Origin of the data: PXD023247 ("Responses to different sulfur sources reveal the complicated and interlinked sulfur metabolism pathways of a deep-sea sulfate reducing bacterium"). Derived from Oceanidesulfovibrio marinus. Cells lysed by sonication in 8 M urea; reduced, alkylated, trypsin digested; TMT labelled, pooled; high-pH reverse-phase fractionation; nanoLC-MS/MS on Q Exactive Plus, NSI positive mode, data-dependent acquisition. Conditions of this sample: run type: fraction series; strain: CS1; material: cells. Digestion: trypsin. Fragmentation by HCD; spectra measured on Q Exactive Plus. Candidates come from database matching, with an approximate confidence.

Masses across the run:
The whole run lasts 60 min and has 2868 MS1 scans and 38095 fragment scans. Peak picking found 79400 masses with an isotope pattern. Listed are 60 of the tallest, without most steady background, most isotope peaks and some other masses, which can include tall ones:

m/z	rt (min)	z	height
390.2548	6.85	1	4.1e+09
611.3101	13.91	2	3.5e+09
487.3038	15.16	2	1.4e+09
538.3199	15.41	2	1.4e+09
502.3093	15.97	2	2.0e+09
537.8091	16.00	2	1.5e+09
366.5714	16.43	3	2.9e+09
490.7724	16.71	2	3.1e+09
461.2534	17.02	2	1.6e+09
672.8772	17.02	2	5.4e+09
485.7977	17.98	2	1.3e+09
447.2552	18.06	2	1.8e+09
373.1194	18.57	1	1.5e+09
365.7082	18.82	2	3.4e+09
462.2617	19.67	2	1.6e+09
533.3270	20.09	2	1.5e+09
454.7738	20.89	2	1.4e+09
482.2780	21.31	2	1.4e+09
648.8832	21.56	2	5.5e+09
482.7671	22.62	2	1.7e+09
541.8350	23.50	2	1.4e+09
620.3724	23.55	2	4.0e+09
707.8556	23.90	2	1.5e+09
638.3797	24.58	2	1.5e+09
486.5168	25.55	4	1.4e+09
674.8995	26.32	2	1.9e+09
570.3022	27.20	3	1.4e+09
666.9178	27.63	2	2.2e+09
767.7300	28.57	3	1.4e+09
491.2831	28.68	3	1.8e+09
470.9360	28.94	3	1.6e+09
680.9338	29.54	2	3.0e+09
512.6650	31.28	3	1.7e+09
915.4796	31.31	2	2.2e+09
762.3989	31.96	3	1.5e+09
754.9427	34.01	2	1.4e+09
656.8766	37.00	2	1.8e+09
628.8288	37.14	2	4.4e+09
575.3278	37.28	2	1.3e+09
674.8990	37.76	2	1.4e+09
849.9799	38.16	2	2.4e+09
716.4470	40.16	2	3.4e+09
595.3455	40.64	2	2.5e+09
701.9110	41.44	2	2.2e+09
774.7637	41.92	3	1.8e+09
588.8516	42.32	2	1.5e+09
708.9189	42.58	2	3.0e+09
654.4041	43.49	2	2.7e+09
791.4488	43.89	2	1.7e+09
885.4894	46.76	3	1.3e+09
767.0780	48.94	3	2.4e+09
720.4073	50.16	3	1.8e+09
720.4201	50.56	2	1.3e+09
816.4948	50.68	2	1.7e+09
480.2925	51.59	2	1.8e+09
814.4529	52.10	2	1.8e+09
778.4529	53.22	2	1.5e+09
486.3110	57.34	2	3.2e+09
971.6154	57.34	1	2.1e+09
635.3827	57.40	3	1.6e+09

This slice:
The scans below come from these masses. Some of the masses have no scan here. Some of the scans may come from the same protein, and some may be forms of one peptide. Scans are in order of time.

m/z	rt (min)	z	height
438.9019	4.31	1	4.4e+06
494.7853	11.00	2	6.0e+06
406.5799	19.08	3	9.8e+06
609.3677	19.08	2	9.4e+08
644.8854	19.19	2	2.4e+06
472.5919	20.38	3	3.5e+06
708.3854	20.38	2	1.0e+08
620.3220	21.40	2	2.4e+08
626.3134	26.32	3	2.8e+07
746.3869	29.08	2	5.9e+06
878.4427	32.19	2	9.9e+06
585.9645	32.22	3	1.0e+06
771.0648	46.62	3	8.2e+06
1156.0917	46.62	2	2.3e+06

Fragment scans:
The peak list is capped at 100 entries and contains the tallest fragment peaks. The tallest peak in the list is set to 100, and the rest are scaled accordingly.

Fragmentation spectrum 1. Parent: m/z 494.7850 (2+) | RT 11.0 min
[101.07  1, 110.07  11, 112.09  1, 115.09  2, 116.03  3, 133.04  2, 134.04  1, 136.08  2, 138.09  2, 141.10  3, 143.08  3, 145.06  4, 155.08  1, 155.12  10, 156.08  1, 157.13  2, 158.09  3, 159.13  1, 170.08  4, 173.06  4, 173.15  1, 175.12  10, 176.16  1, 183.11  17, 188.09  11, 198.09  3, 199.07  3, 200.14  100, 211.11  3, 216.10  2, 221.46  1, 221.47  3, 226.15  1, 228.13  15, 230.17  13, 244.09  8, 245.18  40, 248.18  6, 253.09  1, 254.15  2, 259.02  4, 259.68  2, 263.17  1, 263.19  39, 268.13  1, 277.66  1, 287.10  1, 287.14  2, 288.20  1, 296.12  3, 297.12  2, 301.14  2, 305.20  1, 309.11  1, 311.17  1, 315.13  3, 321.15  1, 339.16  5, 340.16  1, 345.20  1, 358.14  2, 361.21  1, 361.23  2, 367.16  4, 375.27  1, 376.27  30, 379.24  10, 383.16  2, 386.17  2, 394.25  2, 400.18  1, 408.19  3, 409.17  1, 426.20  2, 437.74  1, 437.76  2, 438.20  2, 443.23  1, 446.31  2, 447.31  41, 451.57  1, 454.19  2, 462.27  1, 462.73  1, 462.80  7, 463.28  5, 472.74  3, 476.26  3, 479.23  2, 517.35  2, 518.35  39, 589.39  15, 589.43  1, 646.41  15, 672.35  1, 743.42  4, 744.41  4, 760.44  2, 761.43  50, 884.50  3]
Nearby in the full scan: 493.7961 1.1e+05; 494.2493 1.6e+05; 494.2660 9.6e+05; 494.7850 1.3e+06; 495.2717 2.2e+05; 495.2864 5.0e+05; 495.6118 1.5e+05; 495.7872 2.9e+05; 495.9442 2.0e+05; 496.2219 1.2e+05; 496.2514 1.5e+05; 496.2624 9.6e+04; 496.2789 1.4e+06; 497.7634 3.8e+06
Assignments: int. AA-CO = 115.09, int. AA = 143.08, int. DG-CO = 145.06, int. DG = 173.06, a2 = 200.14, b2-NH3 = 211.11, b2 = 228.13, cleaved tag = 230.17, int. DGA = 244.09, int. DGAA = 315.13, y1 = 376.27, b4-NH3 = 383.16, b4 = 400.18, y7^2+ = 437.76, y2 = 447.31, b5-NH3 = 454.19, y3 = 518.35, y4 = 589.39, y5 = 646.41, y6-H2O = 743.42, y6-NH3 = 744.41, y6 = 761.43
Best match: NLDGAAAK[TMT6plex] 99%
Protein: Adenylyl-sulfate reductase subunit alpha (DQK91_00230, A0A6P1ZPA3)

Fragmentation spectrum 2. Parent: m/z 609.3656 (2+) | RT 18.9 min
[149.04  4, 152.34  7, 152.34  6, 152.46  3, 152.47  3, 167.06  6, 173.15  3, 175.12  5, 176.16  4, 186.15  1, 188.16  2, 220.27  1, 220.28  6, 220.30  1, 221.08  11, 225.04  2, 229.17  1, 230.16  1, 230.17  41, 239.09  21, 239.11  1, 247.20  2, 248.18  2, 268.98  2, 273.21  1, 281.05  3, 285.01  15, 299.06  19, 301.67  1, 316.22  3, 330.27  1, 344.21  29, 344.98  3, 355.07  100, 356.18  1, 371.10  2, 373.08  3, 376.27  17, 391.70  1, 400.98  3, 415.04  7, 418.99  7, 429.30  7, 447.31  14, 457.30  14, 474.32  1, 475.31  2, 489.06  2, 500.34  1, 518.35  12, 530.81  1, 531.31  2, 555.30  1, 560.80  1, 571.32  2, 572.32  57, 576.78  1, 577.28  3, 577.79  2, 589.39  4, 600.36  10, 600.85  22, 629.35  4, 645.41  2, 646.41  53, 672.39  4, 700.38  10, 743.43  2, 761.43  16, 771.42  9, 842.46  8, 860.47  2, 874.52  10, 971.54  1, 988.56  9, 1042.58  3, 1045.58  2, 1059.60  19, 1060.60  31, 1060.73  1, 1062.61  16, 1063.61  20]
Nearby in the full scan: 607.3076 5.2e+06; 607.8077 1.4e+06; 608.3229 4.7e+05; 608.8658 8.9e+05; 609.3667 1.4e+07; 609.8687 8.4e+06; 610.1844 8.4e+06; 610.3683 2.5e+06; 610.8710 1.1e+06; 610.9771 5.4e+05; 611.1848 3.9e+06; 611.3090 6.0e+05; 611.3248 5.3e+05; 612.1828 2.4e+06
Relative to scan 1, the neutral mass is about 229.16 Da heavier. Recurring here: that scan's y1, y2, y3, y4, y5 and y6. Shifted by that mass: scan 1's b2 to 457.30, b4 to 629.35.
Assignments: cleaved tag = 230.17, a1 = 316.22, b1 = 344.21, y1 = 376.27, a2 = 429.30, y2 = 447.31, b2 = 457.30, y3-H2O = 500.34, y3 = 518.35, b3-NH3 = 555.30, b3 = 572.32, y4 = 589.39, parent-H2O^2+ = 600.36, parent-NH3^2+ = 600.85, b4 = 629.35, y5 = 646.41, a5 = 672.39, b5 = 700.38, y6-H2O = 743.43, y6 = 761.43, b6 = 771.42, b7 = 842.46, y7 = 874.52
Best match: [TMT6plex]-NLDGAAAK[TMT6plex] 99%
Protein: Adenylyl-sulfate reductase subunit alpha (DQK91_00230, A0A6P1ZPA3)

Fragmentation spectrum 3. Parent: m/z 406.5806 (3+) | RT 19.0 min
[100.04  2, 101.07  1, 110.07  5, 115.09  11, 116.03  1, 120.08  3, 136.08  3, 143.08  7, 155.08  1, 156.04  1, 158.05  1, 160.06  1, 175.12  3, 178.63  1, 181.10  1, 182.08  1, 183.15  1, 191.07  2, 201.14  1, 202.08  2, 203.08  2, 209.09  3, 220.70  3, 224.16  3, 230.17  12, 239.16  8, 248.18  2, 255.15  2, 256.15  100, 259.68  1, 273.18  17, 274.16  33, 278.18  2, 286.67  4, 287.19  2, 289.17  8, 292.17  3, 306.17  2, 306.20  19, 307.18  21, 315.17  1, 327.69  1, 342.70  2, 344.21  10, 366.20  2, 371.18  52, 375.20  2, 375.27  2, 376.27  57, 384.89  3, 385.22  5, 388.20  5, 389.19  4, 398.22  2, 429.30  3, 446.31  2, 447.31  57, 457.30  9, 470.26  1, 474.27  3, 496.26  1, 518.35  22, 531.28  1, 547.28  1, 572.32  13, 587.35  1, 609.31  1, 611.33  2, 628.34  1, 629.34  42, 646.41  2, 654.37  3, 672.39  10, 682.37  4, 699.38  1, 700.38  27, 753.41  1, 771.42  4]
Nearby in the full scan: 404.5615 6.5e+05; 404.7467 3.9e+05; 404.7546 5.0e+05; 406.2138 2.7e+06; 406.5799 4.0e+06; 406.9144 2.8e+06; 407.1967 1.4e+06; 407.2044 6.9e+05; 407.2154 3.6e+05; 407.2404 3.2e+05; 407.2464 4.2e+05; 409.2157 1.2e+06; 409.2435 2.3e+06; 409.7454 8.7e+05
The same neutral mass as scan 2, in a different charge state and at about the same time. The peaks in common include that scan's b3, b4, b5, b6, y1, y2, y3 and y5.
Assignments: y2^2+ = 224.16, cleaved tag = 230.17, y3^2+ = 259.68, b1 = 344.21, y1 = 376.27, a2 = 429.30, y2 = 447.31, b2 = 457.30, y3 = 518.35, b3 = 572.32, b4-H2O = 611.33, b4 = 629.34, y5 = 646.41, a5 = 672.39, b5-H2O = 682.37, b5 = 700.38, b6-H2O = 753.41, b6 = 771.42
Best match: [TMT6plex]-NLDGAAAK[TMT6plex] 99%
Protein: Adenylyl-sulfate reductase subunit alpha (DQK91_00230, A0A6P1ZPA3)

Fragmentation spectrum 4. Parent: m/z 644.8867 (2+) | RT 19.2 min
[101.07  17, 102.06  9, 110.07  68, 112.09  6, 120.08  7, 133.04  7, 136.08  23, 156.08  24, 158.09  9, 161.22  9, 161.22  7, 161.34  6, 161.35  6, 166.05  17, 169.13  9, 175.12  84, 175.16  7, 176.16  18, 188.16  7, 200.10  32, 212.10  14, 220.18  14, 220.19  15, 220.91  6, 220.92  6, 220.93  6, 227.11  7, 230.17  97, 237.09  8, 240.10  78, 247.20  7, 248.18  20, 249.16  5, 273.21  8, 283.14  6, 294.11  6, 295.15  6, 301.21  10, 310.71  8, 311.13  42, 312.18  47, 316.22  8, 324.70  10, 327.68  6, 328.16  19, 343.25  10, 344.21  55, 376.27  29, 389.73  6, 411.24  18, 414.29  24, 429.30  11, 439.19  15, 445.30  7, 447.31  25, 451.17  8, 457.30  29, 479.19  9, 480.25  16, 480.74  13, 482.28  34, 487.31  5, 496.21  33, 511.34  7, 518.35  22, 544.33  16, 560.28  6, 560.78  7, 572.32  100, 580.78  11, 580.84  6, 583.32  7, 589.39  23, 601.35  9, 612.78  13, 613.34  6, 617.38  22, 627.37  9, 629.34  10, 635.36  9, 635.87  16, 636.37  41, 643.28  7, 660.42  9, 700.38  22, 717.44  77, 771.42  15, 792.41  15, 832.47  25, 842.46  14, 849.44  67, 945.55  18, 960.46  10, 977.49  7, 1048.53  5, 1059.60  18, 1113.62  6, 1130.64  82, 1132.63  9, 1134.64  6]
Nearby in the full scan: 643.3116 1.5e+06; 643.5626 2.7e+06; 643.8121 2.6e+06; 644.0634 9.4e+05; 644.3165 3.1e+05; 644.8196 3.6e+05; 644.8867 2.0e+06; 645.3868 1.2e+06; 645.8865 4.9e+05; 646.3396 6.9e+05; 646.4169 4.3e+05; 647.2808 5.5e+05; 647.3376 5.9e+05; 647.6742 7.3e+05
Relative to scan 3, the neutral mass is about 71.04 Da heavier. The peaks in common include scan 3's b1, b2, b3, b4, b5 and b6. Moved by the same mass: that scan's y1 to 447.31 (y2 here), y2 to 518.35 (y3 here), y3 to 589.39 (y4 here), y5 to 717.44 (y6 here).
Assignments: int. GAA = 200.10, cleaved tag = 230.17, a1 = 316.22, b1 = 344.21, a2 = 429.30, y2 = 447.31, b2 = 457.30, y3 = 518.35, a3 = 544.33, b3 = 572.32, y4 = 589.39, a4 = 601.35, b4 = 629.34, parent-NH3^2+ = 636.37, y5 = 660.42, b5 = 700.38, y6 = 717.44, b6 = 771.42, y7 = 832.47, b7 = 842.46, y8 = 945.55
Best match: [TMT6plex]-NLDGAAAK[TMT6plex]A 99%
Protein: Adenylyl-sulfate reductase subunit alpha (DQK91_00230, A0A6P1ZPA3)

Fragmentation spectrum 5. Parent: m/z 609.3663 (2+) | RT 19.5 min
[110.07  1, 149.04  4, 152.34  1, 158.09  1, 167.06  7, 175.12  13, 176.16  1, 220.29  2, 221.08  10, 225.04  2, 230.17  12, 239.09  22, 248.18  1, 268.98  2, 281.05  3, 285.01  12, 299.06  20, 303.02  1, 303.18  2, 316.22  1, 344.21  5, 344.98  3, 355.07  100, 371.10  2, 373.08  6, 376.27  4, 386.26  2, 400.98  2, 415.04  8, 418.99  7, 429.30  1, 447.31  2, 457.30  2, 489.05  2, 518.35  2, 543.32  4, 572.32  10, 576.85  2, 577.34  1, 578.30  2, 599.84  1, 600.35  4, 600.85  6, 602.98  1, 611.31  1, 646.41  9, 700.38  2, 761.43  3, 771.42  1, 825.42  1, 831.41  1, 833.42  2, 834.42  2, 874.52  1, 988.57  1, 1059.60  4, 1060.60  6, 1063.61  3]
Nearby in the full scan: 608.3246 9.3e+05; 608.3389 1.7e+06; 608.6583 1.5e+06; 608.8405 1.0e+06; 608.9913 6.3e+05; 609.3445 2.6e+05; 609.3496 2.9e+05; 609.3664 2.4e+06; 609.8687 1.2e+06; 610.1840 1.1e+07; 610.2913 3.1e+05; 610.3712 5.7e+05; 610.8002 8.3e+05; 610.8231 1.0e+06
Same precursor as scan 2. Shared peaks include scan 2's b5, b6, y1, y2, y3, y5, y6 and y7.
Assignments: cleaved tag = 230.17, a1 = 316.22, b1 = 344.21, y1 = 376.27, a2 = 429.30, y2 = 447.31, b2 = 457.30, y3 = 518.35, b3 = 572.32, parent-H2O^2+ = 600.35, parent-NH3^2+ = 600.85, y5 = 646.41, b5 = 700.38, y6 = 761.43, b6 = 771.42, b7-NH3 = 825.42, y7 = 874.52
Best match: [TMT6plex]-NLDGAAAK[TMT6plex] 99%
Protein: Adenylyl-sulfate reductase subunit alpha (DQK91_00230, A0A6P1ZPA3)

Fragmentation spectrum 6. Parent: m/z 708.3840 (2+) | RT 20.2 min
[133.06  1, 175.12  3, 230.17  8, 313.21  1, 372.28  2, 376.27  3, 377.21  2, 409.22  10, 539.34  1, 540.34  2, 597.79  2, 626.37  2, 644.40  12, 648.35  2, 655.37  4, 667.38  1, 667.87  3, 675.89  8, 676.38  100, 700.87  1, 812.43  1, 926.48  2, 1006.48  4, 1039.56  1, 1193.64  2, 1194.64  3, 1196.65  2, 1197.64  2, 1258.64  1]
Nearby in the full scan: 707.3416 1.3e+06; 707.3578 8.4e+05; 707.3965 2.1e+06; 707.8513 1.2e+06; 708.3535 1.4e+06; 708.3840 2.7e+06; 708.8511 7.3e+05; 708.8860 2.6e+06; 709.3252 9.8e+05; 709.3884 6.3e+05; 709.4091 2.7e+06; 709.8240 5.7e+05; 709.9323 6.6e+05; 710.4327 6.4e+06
Assignments: cleaved tag = 230.17, y1 = 376.27, b1 = 377.21, y2 = 539.34, b3-CH4SO = 540.34, y3 = 626.37, parent-CH4SO^2+ = 676.38, y5 = 812.43, y6 = 926.48, y7 = 1039.56
Best match: [TMT6plex]-M[Oxidation]INGESYK[TMT6plex] 90%
Protein: Adenylyl-sulfate reductase subunit alpha (DQK91_00230, A0A6P1ZPA3)

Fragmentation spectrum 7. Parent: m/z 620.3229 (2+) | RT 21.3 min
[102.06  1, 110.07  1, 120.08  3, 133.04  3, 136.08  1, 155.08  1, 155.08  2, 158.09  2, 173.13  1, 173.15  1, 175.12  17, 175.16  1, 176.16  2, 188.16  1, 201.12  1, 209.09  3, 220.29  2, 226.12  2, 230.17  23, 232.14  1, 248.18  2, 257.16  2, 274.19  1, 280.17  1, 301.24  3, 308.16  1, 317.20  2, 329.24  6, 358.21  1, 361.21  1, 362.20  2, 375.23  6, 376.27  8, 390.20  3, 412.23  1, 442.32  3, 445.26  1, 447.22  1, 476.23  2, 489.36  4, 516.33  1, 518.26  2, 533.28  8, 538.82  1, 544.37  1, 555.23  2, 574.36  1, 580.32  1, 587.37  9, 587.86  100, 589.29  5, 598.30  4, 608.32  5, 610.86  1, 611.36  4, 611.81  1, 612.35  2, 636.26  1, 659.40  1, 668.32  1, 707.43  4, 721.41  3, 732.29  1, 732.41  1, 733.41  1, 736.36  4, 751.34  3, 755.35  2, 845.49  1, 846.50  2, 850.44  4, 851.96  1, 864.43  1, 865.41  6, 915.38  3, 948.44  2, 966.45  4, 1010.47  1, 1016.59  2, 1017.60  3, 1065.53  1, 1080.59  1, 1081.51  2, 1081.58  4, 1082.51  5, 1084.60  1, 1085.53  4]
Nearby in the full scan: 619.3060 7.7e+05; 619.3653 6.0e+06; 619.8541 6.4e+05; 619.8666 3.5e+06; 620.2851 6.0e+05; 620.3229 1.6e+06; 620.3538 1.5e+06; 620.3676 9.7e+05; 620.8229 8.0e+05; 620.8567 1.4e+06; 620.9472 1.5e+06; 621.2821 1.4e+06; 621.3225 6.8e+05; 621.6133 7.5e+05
Assignments: E immonium = 102.06, F immonium = 120.08, C(cam) immonium = 133.04, y1-NH3 = 158.09, y1 = 175.12, cleaved tag = 230.17, y2-NH3 = 257.16, y2 = 274.19, y3-NH3 = 358.21, a1 = 362.20, y3 = 375.23, b1 = 390.20, b2 = 447.22, b3 = 518.26, b4 = 589.29, parent-NH3^2+ = 611.81, b5 = 736.36, y8 = 850.44, b6 = 865.41, b7-H2O = 948.44, b7 = 966.45, b8 = 1065.53
Best match: [TMT6plex]-C[Carbamidomethyl]GAAFETVR 99%
Protein: Adenylyl-sulfate reductase subunit alpha (DQK91_00230, A0A6P1ZPA3)

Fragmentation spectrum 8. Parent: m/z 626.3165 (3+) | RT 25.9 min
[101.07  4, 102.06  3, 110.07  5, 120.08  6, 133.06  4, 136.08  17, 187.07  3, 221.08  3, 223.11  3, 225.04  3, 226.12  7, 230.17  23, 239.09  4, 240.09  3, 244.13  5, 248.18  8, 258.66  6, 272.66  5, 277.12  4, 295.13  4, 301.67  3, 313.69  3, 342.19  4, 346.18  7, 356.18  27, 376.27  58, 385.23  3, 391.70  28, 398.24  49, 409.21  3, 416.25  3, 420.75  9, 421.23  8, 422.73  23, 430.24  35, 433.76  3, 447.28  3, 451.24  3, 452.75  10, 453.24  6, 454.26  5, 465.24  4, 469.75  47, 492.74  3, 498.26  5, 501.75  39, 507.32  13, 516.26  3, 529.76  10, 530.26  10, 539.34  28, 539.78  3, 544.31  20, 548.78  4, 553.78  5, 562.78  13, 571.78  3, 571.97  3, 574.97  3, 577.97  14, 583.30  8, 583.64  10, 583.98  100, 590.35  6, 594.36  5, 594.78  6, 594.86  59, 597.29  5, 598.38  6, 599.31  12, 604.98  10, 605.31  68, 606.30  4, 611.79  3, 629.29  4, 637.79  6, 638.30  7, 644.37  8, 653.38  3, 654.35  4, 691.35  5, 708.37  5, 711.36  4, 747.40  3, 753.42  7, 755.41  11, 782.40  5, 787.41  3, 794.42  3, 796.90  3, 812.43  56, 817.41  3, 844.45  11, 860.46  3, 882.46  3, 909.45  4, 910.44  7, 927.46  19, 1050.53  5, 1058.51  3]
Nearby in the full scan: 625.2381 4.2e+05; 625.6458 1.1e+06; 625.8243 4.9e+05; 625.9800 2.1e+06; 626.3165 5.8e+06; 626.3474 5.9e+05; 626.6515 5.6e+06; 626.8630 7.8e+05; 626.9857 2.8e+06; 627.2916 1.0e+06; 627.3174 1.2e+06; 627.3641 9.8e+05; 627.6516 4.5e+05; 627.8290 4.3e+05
Against scan 6, the neutral mass is about 461.17 Da heavier. Recurring here: scan 6's y1, y2 and y5.
Assignments: Q immonium = 101.07, E immonium = 102.06, Y immonium = 136.08, cleaved tag = 230.17, y3^2+ = 313.69, y1 = 376.27, b1 = 416.25, y2 = 539.34, b2 = 544.31, b3 = 691.35, y4 = 755.41, y5-H2O = 794.42, y5 = 812.43, y6-NH3 = 909.45
Best match: [TMT6plex]-WQM[Oxidation]M[Oxidation]INGESYK[TMT6plex] 99%
Protein: Adenylyl-sulfate reductase subunit alpha (DQK91_00230, A0A6P1ZPA3)
Probable second peptide in the scan: [TMT6plex]-SHEQAFEYMM[Oxidation]K[TMT6plex], charge 3, m/z 625.64; its peaks: b2 = 454.26, b3 = 583.30, y3 = 654.35, b4 = 711.36, b5 = 782.40, y4 = 817.41, b7 = 1058.51

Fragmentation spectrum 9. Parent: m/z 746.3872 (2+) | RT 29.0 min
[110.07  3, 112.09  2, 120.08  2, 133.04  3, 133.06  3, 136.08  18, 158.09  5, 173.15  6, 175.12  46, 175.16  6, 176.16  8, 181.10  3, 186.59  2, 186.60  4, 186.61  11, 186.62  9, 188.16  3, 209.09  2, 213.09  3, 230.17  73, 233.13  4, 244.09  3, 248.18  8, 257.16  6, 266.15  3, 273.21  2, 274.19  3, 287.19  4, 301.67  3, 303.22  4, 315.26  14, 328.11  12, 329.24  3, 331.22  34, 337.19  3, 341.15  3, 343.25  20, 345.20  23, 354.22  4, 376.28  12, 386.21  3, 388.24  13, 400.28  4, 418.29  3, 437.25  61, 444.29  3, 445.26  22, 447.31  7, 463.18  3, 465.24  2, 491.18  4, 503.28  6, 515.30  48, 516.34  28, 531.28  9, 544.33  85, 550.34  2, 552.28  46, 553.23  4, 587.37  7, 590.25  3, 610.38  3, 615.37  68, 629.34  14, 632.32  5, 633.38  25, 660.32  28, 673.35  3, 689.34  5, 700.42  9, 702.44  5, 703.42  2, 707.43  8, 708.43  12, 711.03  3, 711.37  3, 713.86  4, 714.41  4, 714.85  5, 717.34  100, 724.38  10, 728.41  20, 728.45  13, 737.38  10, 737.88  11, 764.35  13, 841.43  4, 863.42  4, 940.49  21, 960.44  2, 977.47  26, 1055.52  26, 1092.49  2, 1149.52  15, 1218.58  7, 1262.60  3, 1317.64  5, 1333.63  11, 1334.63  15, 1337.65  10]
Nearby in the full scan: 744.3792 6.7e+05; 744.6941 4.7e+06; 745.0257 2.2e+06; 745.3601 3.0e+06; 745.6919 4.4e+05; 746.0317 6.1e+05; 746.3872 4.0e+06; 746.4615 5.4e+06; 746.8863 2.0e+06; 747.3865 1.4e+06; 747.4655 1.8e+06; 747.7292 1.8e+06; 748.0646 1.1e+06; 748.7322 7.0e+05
Assignments: R-NH3 immonium = 112.09, Y immonium = 136.08, y1-NH3 = 158.09, y1 = 175.12, cleaved tag = 230.17, y2-NH3 = 257.16, y2 = 274.19, a1 = 315.26, int. PDD = 328.11, b1 = 343.25, b2 = 400.28, y3 = 437.25, int. PDDY = 491.18, b3 = 515.30, y4 = 552.28, int. PDDYV = 590.25, b4 = 629.34, a5 = 700.42, b5 = 728.41, parent-H2O^2+ = 737.38, parent-NH3^2+ = 737.88, y6 = 764.35, y7 = 863.42, b7 = 940.49, y8-NH3 = 960.44, y8 = 977.47, b8 = 1055.52, y9 = 1092.49, y10 = 1149.52, b9 = 1218.58, b10 = 1317.64
Best match: [TMT6plex]-IGDNVPDDYVR 99%
Protein: Adenylyl-sulfate reductase subunit alpha (DQK91_00230, A0A6P1ZPA3)

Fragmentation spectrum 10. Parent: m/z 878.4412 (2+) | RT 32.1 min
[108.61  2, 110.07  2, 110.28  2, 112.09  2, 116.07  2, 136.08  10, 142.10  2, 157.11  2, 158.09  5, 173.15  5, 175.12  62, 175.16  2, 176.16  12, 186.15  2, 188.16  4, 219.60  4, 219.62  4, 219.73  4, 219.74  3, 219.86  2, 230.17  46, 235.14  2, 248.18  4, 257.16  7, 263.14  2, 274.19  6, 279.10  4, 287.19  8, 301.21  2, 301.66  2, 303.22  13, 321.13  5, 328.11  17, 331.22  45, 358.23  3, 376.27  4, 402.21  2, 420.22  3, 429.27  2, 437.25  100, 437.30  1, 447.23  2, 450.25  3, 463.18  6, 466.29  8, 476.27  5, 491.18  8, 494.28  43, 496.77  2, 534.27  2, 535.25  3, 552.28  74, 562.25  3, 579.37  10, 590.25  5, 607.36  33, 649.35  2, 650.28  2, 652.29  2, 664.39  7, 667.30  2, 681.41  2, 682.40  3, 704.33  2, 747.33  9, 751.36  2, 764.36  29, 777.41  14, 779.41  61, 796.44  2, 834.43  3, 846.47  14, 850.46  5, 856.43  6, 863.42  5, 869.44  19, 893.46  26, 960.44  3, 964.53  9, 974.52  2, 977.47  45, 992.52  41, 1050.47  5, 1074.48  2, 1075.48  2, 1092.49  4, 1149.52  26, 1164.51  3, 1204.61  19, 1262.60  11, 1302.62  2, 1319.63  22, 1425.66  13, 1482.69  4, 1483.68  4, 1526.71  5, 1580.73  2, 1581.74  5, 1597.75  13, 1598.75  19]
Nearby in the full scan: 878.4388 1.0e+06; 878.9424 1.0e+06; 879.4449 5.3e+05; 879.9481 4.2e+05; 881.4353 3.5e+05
Relative to scan 9, the neutral mass is about 264.11 Da heavier. Recurring here: scan 9's y2, y3, y4, y6, y7, y8, y9 and y10. Moved by the same mass: that scan's b1 to 607.36 (b3 here), b2 to 664.39 (b4 here), b3 to 779.41 (b5 here), b4 to 893.46 (b6 here), b5 to 992.52 (b7 here).
Assignments: R-NH3 immonium = 112.09, Y immonium = 136.08, y1-H2O = 157.11, y1-NH3 = 158.09, y1 = 175.12, cleaved tag = 230.17, int. YV-CO = 235.14, y2-NH3 = 257.16, int. YV = 263.14, y2 = 274.19, int. DY = 279.10, a1 = 303.22, int. PDD = 328.11, b1 = 331.22, y3-NH3 = 420.22, y3 = 437.25, a2 = 466.29, b2-H2O = 476.27, int. PDDY = 491.18, b2 = 494.28, y4-H2O = 534.27, y4-NH3 = 535.25, y4 = 552.28, a3 = 579.37, int. PDDYV = 590.25, b3 = 607.36, y5-NH3 = 650.28, b4 = 664.39, y5 = 667.30, y12-H2O^2+ = 704.33, y6-NH3 = 747.33, y6 = 764.36, b5 = 779.41, y7 = 863.42, parent-H2O^2+ = 869.44, b6 = 893.46, y8-NH3 = 960.44, a7 = 964.53, b7-H2O = 974.52, y8 = 977.47, b7 = 992.52, y9-H2O = 1074.48, y9-NH3 = 1075.48, y9 = 1092.49, y10 = 1149.52, b9 = 1204.61, y11 = 1262.60, b10 = 1319.63, y12 = 1425.66, b11 = 1482.69, b11 iso1 = 1483.68
Best match: [TMT6plex]-TYIGDNVPDDYVR 99%
Protein: Adenylyl-sulfate reductase subunit alpha (DQK91_00230, A0A6P1ZPA3)

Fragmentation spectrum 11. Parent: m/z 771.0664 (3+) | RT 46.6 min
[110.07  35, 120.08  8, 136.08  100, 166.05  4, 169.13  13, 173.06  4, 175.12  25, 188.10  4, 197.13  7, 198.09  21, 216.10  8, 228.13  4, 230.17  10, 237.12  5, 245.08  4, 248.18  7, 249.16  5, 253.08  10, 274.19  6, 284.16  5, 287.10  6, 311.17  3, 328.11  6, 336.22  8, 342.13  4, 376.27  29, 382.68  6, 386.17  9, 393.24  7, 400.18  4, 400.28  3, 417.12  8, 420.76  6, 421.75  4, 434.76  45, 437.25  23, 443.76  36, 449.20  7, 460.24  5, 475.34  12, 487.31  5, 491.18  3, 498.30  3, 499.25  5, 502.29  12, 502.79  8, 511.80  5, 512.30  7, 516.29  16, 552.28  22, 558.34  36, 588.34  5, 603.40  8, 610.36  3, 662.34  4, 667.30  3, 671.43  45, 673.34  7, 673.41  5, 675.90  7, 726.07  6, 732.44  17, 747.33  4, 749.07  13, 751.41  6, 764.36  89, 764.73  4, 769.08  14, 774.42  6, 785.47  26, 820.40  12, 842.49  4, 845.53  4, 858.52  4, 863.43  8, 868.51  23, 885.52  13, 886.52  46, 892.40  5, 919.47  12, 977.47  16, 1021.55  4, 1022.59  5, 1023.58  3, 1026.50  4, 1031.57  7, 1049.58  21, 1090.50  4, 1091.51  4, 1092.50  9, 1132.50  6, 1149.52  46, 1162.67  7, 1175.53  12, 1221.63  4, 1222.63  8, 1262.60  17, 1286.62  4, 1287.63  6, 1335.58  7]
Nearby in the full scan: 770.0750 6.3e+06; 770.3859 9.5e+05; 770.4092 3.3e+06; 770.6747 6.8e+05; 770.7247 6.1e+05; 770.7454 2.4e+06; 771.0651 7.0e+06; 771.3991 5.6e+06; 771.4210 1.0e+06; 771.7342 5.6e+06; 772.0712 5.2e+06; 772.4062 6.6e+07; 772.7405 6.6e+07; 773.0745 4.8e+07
Compared with scan 10, this peptide measures about 555.31 Da heavier. Recurring here: that scan's y4, y5, y6, y7, y8, y9, y10 and y11. Moved by the same mass: scan 10's b1 to 886.52 (b7 here), b2 to 1049.58 (b8 here), b3 to 1162.67 (b9 here).
Assignments: Y immonium = 136.08, int. VP-CO = 169.13, int. GD = 173.06, y1 = 175.12, int. NT-CO = 188.10, int. VP = 197.13, int. NT-H2O = 198.09, int. NT = 216.10, int. IN = 228.13, cleaved tag = 230.17, y2 = 274.19, int. GDN = 287.10, int. NVP = 311.17, int. PDD = 328.11, y6^2+ = 382.68, int. GDNV = 386.17, int. IGDN = 400.18, b2 = 400.28, y3 = 437.25, int. YIGD = 449.20, b3 = 487.31, int. PDDY = 491.18, y4 = 552.28, b4 = 558.34, y5 = 667.30, b5 = 671.43, y6-NH3 = 747.33, y6 = 764.36, b6 = 785.47, a7 = 858.52, y7 = 863.43, b7-H2O = 868.51, b7 = 886.52, y8 = 977.47, b8-H2O = 1031.57, b8 = 1049.58, y9 = 1092.50, y10-NH3 = 1132.50, y10 = 1149.52, b9 = 1162.67, y11 = 1262.60
Best match: [TMT6plex]-GLSAINTYIGDNVPDDYVR 99%
Protein: Adenylyl-sulfate reductase subunit alpha (DQK91_00230, A0A6P1ZPA3)

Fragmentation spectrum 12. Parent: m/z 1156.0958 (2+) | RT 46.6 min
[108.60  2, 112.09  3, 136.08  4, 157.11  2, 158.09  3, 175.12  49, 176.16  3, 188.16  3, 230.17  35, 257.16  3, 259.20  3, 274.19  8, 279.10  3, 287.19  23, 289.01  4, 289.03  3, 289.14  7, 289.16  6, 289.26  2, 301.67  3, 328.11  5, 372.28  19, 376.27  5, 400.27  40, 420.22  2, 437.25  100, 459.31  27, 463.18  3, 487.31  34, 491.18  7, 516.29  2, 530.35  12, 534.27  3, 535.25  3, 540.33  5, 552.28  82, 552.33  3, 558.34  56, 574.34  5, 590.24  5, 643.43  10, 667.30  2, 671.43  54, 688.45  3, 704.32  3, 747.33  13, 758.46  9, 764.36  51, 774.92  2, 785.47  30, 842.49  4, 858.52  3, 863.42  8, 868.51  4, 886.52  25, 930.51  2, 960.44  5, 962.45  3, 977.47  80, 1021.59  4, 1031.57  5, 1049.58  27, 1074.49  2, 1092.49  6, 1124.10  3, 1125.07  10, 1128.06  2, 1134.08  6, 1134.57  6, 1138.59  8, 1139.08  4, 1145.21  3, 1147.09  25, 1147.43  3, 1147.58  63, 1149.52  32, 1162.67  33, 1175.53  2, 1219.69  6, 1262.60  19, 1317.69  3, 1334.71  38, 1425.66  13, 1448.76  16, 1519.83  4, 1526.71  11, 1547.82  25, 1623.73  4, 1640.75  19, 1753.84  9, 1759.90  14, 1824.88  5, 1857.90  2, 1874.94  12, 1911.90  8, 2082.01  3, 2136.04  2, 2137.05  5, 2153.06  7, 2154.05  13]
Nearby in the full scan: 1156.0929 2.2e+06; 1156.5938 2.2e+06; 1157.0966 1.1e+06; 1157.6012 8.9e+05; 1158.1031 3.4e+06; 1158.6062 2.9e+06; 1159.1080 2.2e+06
The same neutral mass as scan 11, in a different charge state and at about the same time. The peaks in common include that scan's y4, y5, y6, y7, y8, y9, y10 and y11.
Assignments: R-NH3 immonium = 112.09, Y immonium = 136.08, y1-H2O = 157.11, y1-NH3 = 158.09, y1 = 175.12, cleaved tag = 230.17, y2-NH3 = 257.16, a1 = 259.20, y2 = 274.19, int. DY = 279.10, b1 = 287.19, int. PDD = 328.11, a2 = 372.28, b2 = 400.27, y3-NH3 = 420.22, y3 = 437.25, a3 = 459.31, b3 = 487.31, int. PDDY = 491.18, a4 = 530.35, y4-H2O = 534.27, y4-NH3 = 535.25, b4-H2O = 540.33, y4 = 552.28, b4 = 558.34, int. PDDYV = 590.24, a5 = 643.43, y5 = 667.30, b5 = 671.43, y12-H2O^2+ = 704.32, y6-NH3 = 747.33, y6 = 764.36, b6 = 785.47, a7 = 858.52, y7 = 863.42, b7-H2O = 868.51, b7 = 886.52, y8-NH3 = 960.44, y8 = 977.47, a8 = 1021.59, b8-H2O = 1031.57, b8 = 1049.58, y9-H2O = 1074.49, y9 = 1092.49, parent-H2O^2+ = 1147.09, parent-NH3^2+ = 1147.58, y10 = 1149.52, b9 = 1162.67, b10 = 1219.69, y11 = 1262.60, b11-NH3 = 1317.69, b11 = 1334.71, y12 = 1425.66, b12 = 1448.76, a13 = 1519.83, y13 = 1526.71, b13 = 1547.82, y14-NH3 = 1623.73, y14 = 1640.75, y15 = 1753.84, b15 = 1759.90, y16 = 1824.88, b16-NH3 = 1857.90, b16 = 1874.94, y17 = 1911.90, b18 = 2137.05
Best match: [TMT6plex]-GLSAINTYIGDNVPDDYVR 99%
Protein: Adenylyl-sulfate reductase subunit alpha (DQK91_00230, A0A6P1ZPA3)

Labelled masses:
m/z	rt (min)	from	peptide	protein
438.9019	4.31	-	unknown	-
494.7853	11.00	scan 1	NLDGAAAK[TMT6plex]	Adenylyl-sulfate reductase subunit alpha (A0A6P1ZPA3)
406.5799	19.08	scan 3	[TMT6plex]-NLDGAAAK[TMT6plex]	Adenylyl-sulfate reductase subunit alpha (A0A6P1ZPA3)
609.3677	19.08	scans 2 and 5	[TMT6plex]-NLDGAAAK[TMT6plex]	Adenylyl-sulfate reductase subunit alpha (A0A6P1ZPA3)
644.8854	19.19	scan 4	[TMT6plex]-NLDGAAAK[TMT6plex]A	Adenylyl-sulfate reductase subunit alpha (A0A6P1ZPA3)
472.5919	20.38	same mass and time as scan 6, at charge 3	[TMT6plex]-M[Oxidation]INGESYK[TMT6plex]	Adenylyl-sulfate reductase subunit alpha (A0A6P1ZPA3)
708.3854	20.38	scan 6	[TMT6plex]-M[Oxidation]INGESYK[TMT6plex]	Adenylyl-sulfate reductase subunit alpha (A0A6P1ZPA3)
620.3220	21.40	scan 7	[TMT6plex]-C[Carbamidomethyl]GAAFETVR	Adenylyl-sulfate reductase subunit alpha (A0A6P1ZPA3)
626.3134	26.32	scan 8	[TMT6plex]-WQM[Oxidation]M[Oxidation]INGESYK[TMT6plex]	Adenylyl-sulfate reductase subunit alpha (A0A6P1ZPA3)
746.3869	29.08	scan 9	[TMT6plex]-IGDNVPDDYVR	Adenylyl-sulfate reductase subunit alpha (A0A6P1ZPA3)
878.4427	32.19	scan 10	[TMT6plex]-TYIGDNVPDDYVR	Adenylyl-sulfate reductase subunit alpha (A0A6P1ZPA3)
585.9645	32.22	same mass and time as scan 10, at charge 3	[TMT6plex]-TYIGDNVPDDYVR	Adenylyl-sulfate reductase subunit alpha (A0A6P1ZPA3)
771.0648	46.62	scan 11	[TMT6plex]-GLSAINTYIGDNVPDDYVR	Adenylyl-sulfate reductase subunit alpha (A0A6P1ZPA3)
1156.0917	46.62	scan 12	[TMT6plex]-GLSAINTYIGDNVPDDYVR	Adenylyl-sulfate reductase subunit alpha (A0A6P1ZPA3)

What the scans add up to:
- Scans 1, 2, 3, 4, 5, 6, 7, 8, 9, 10, 11 and 12: 8 peptides of Adenylyl-sulfate reductase subunit alpha (DQK91_00230, A0A6P1ZPA3). These scans cover residues 37-45, 73-91, 136-144 and 161-171 of its 664 residues.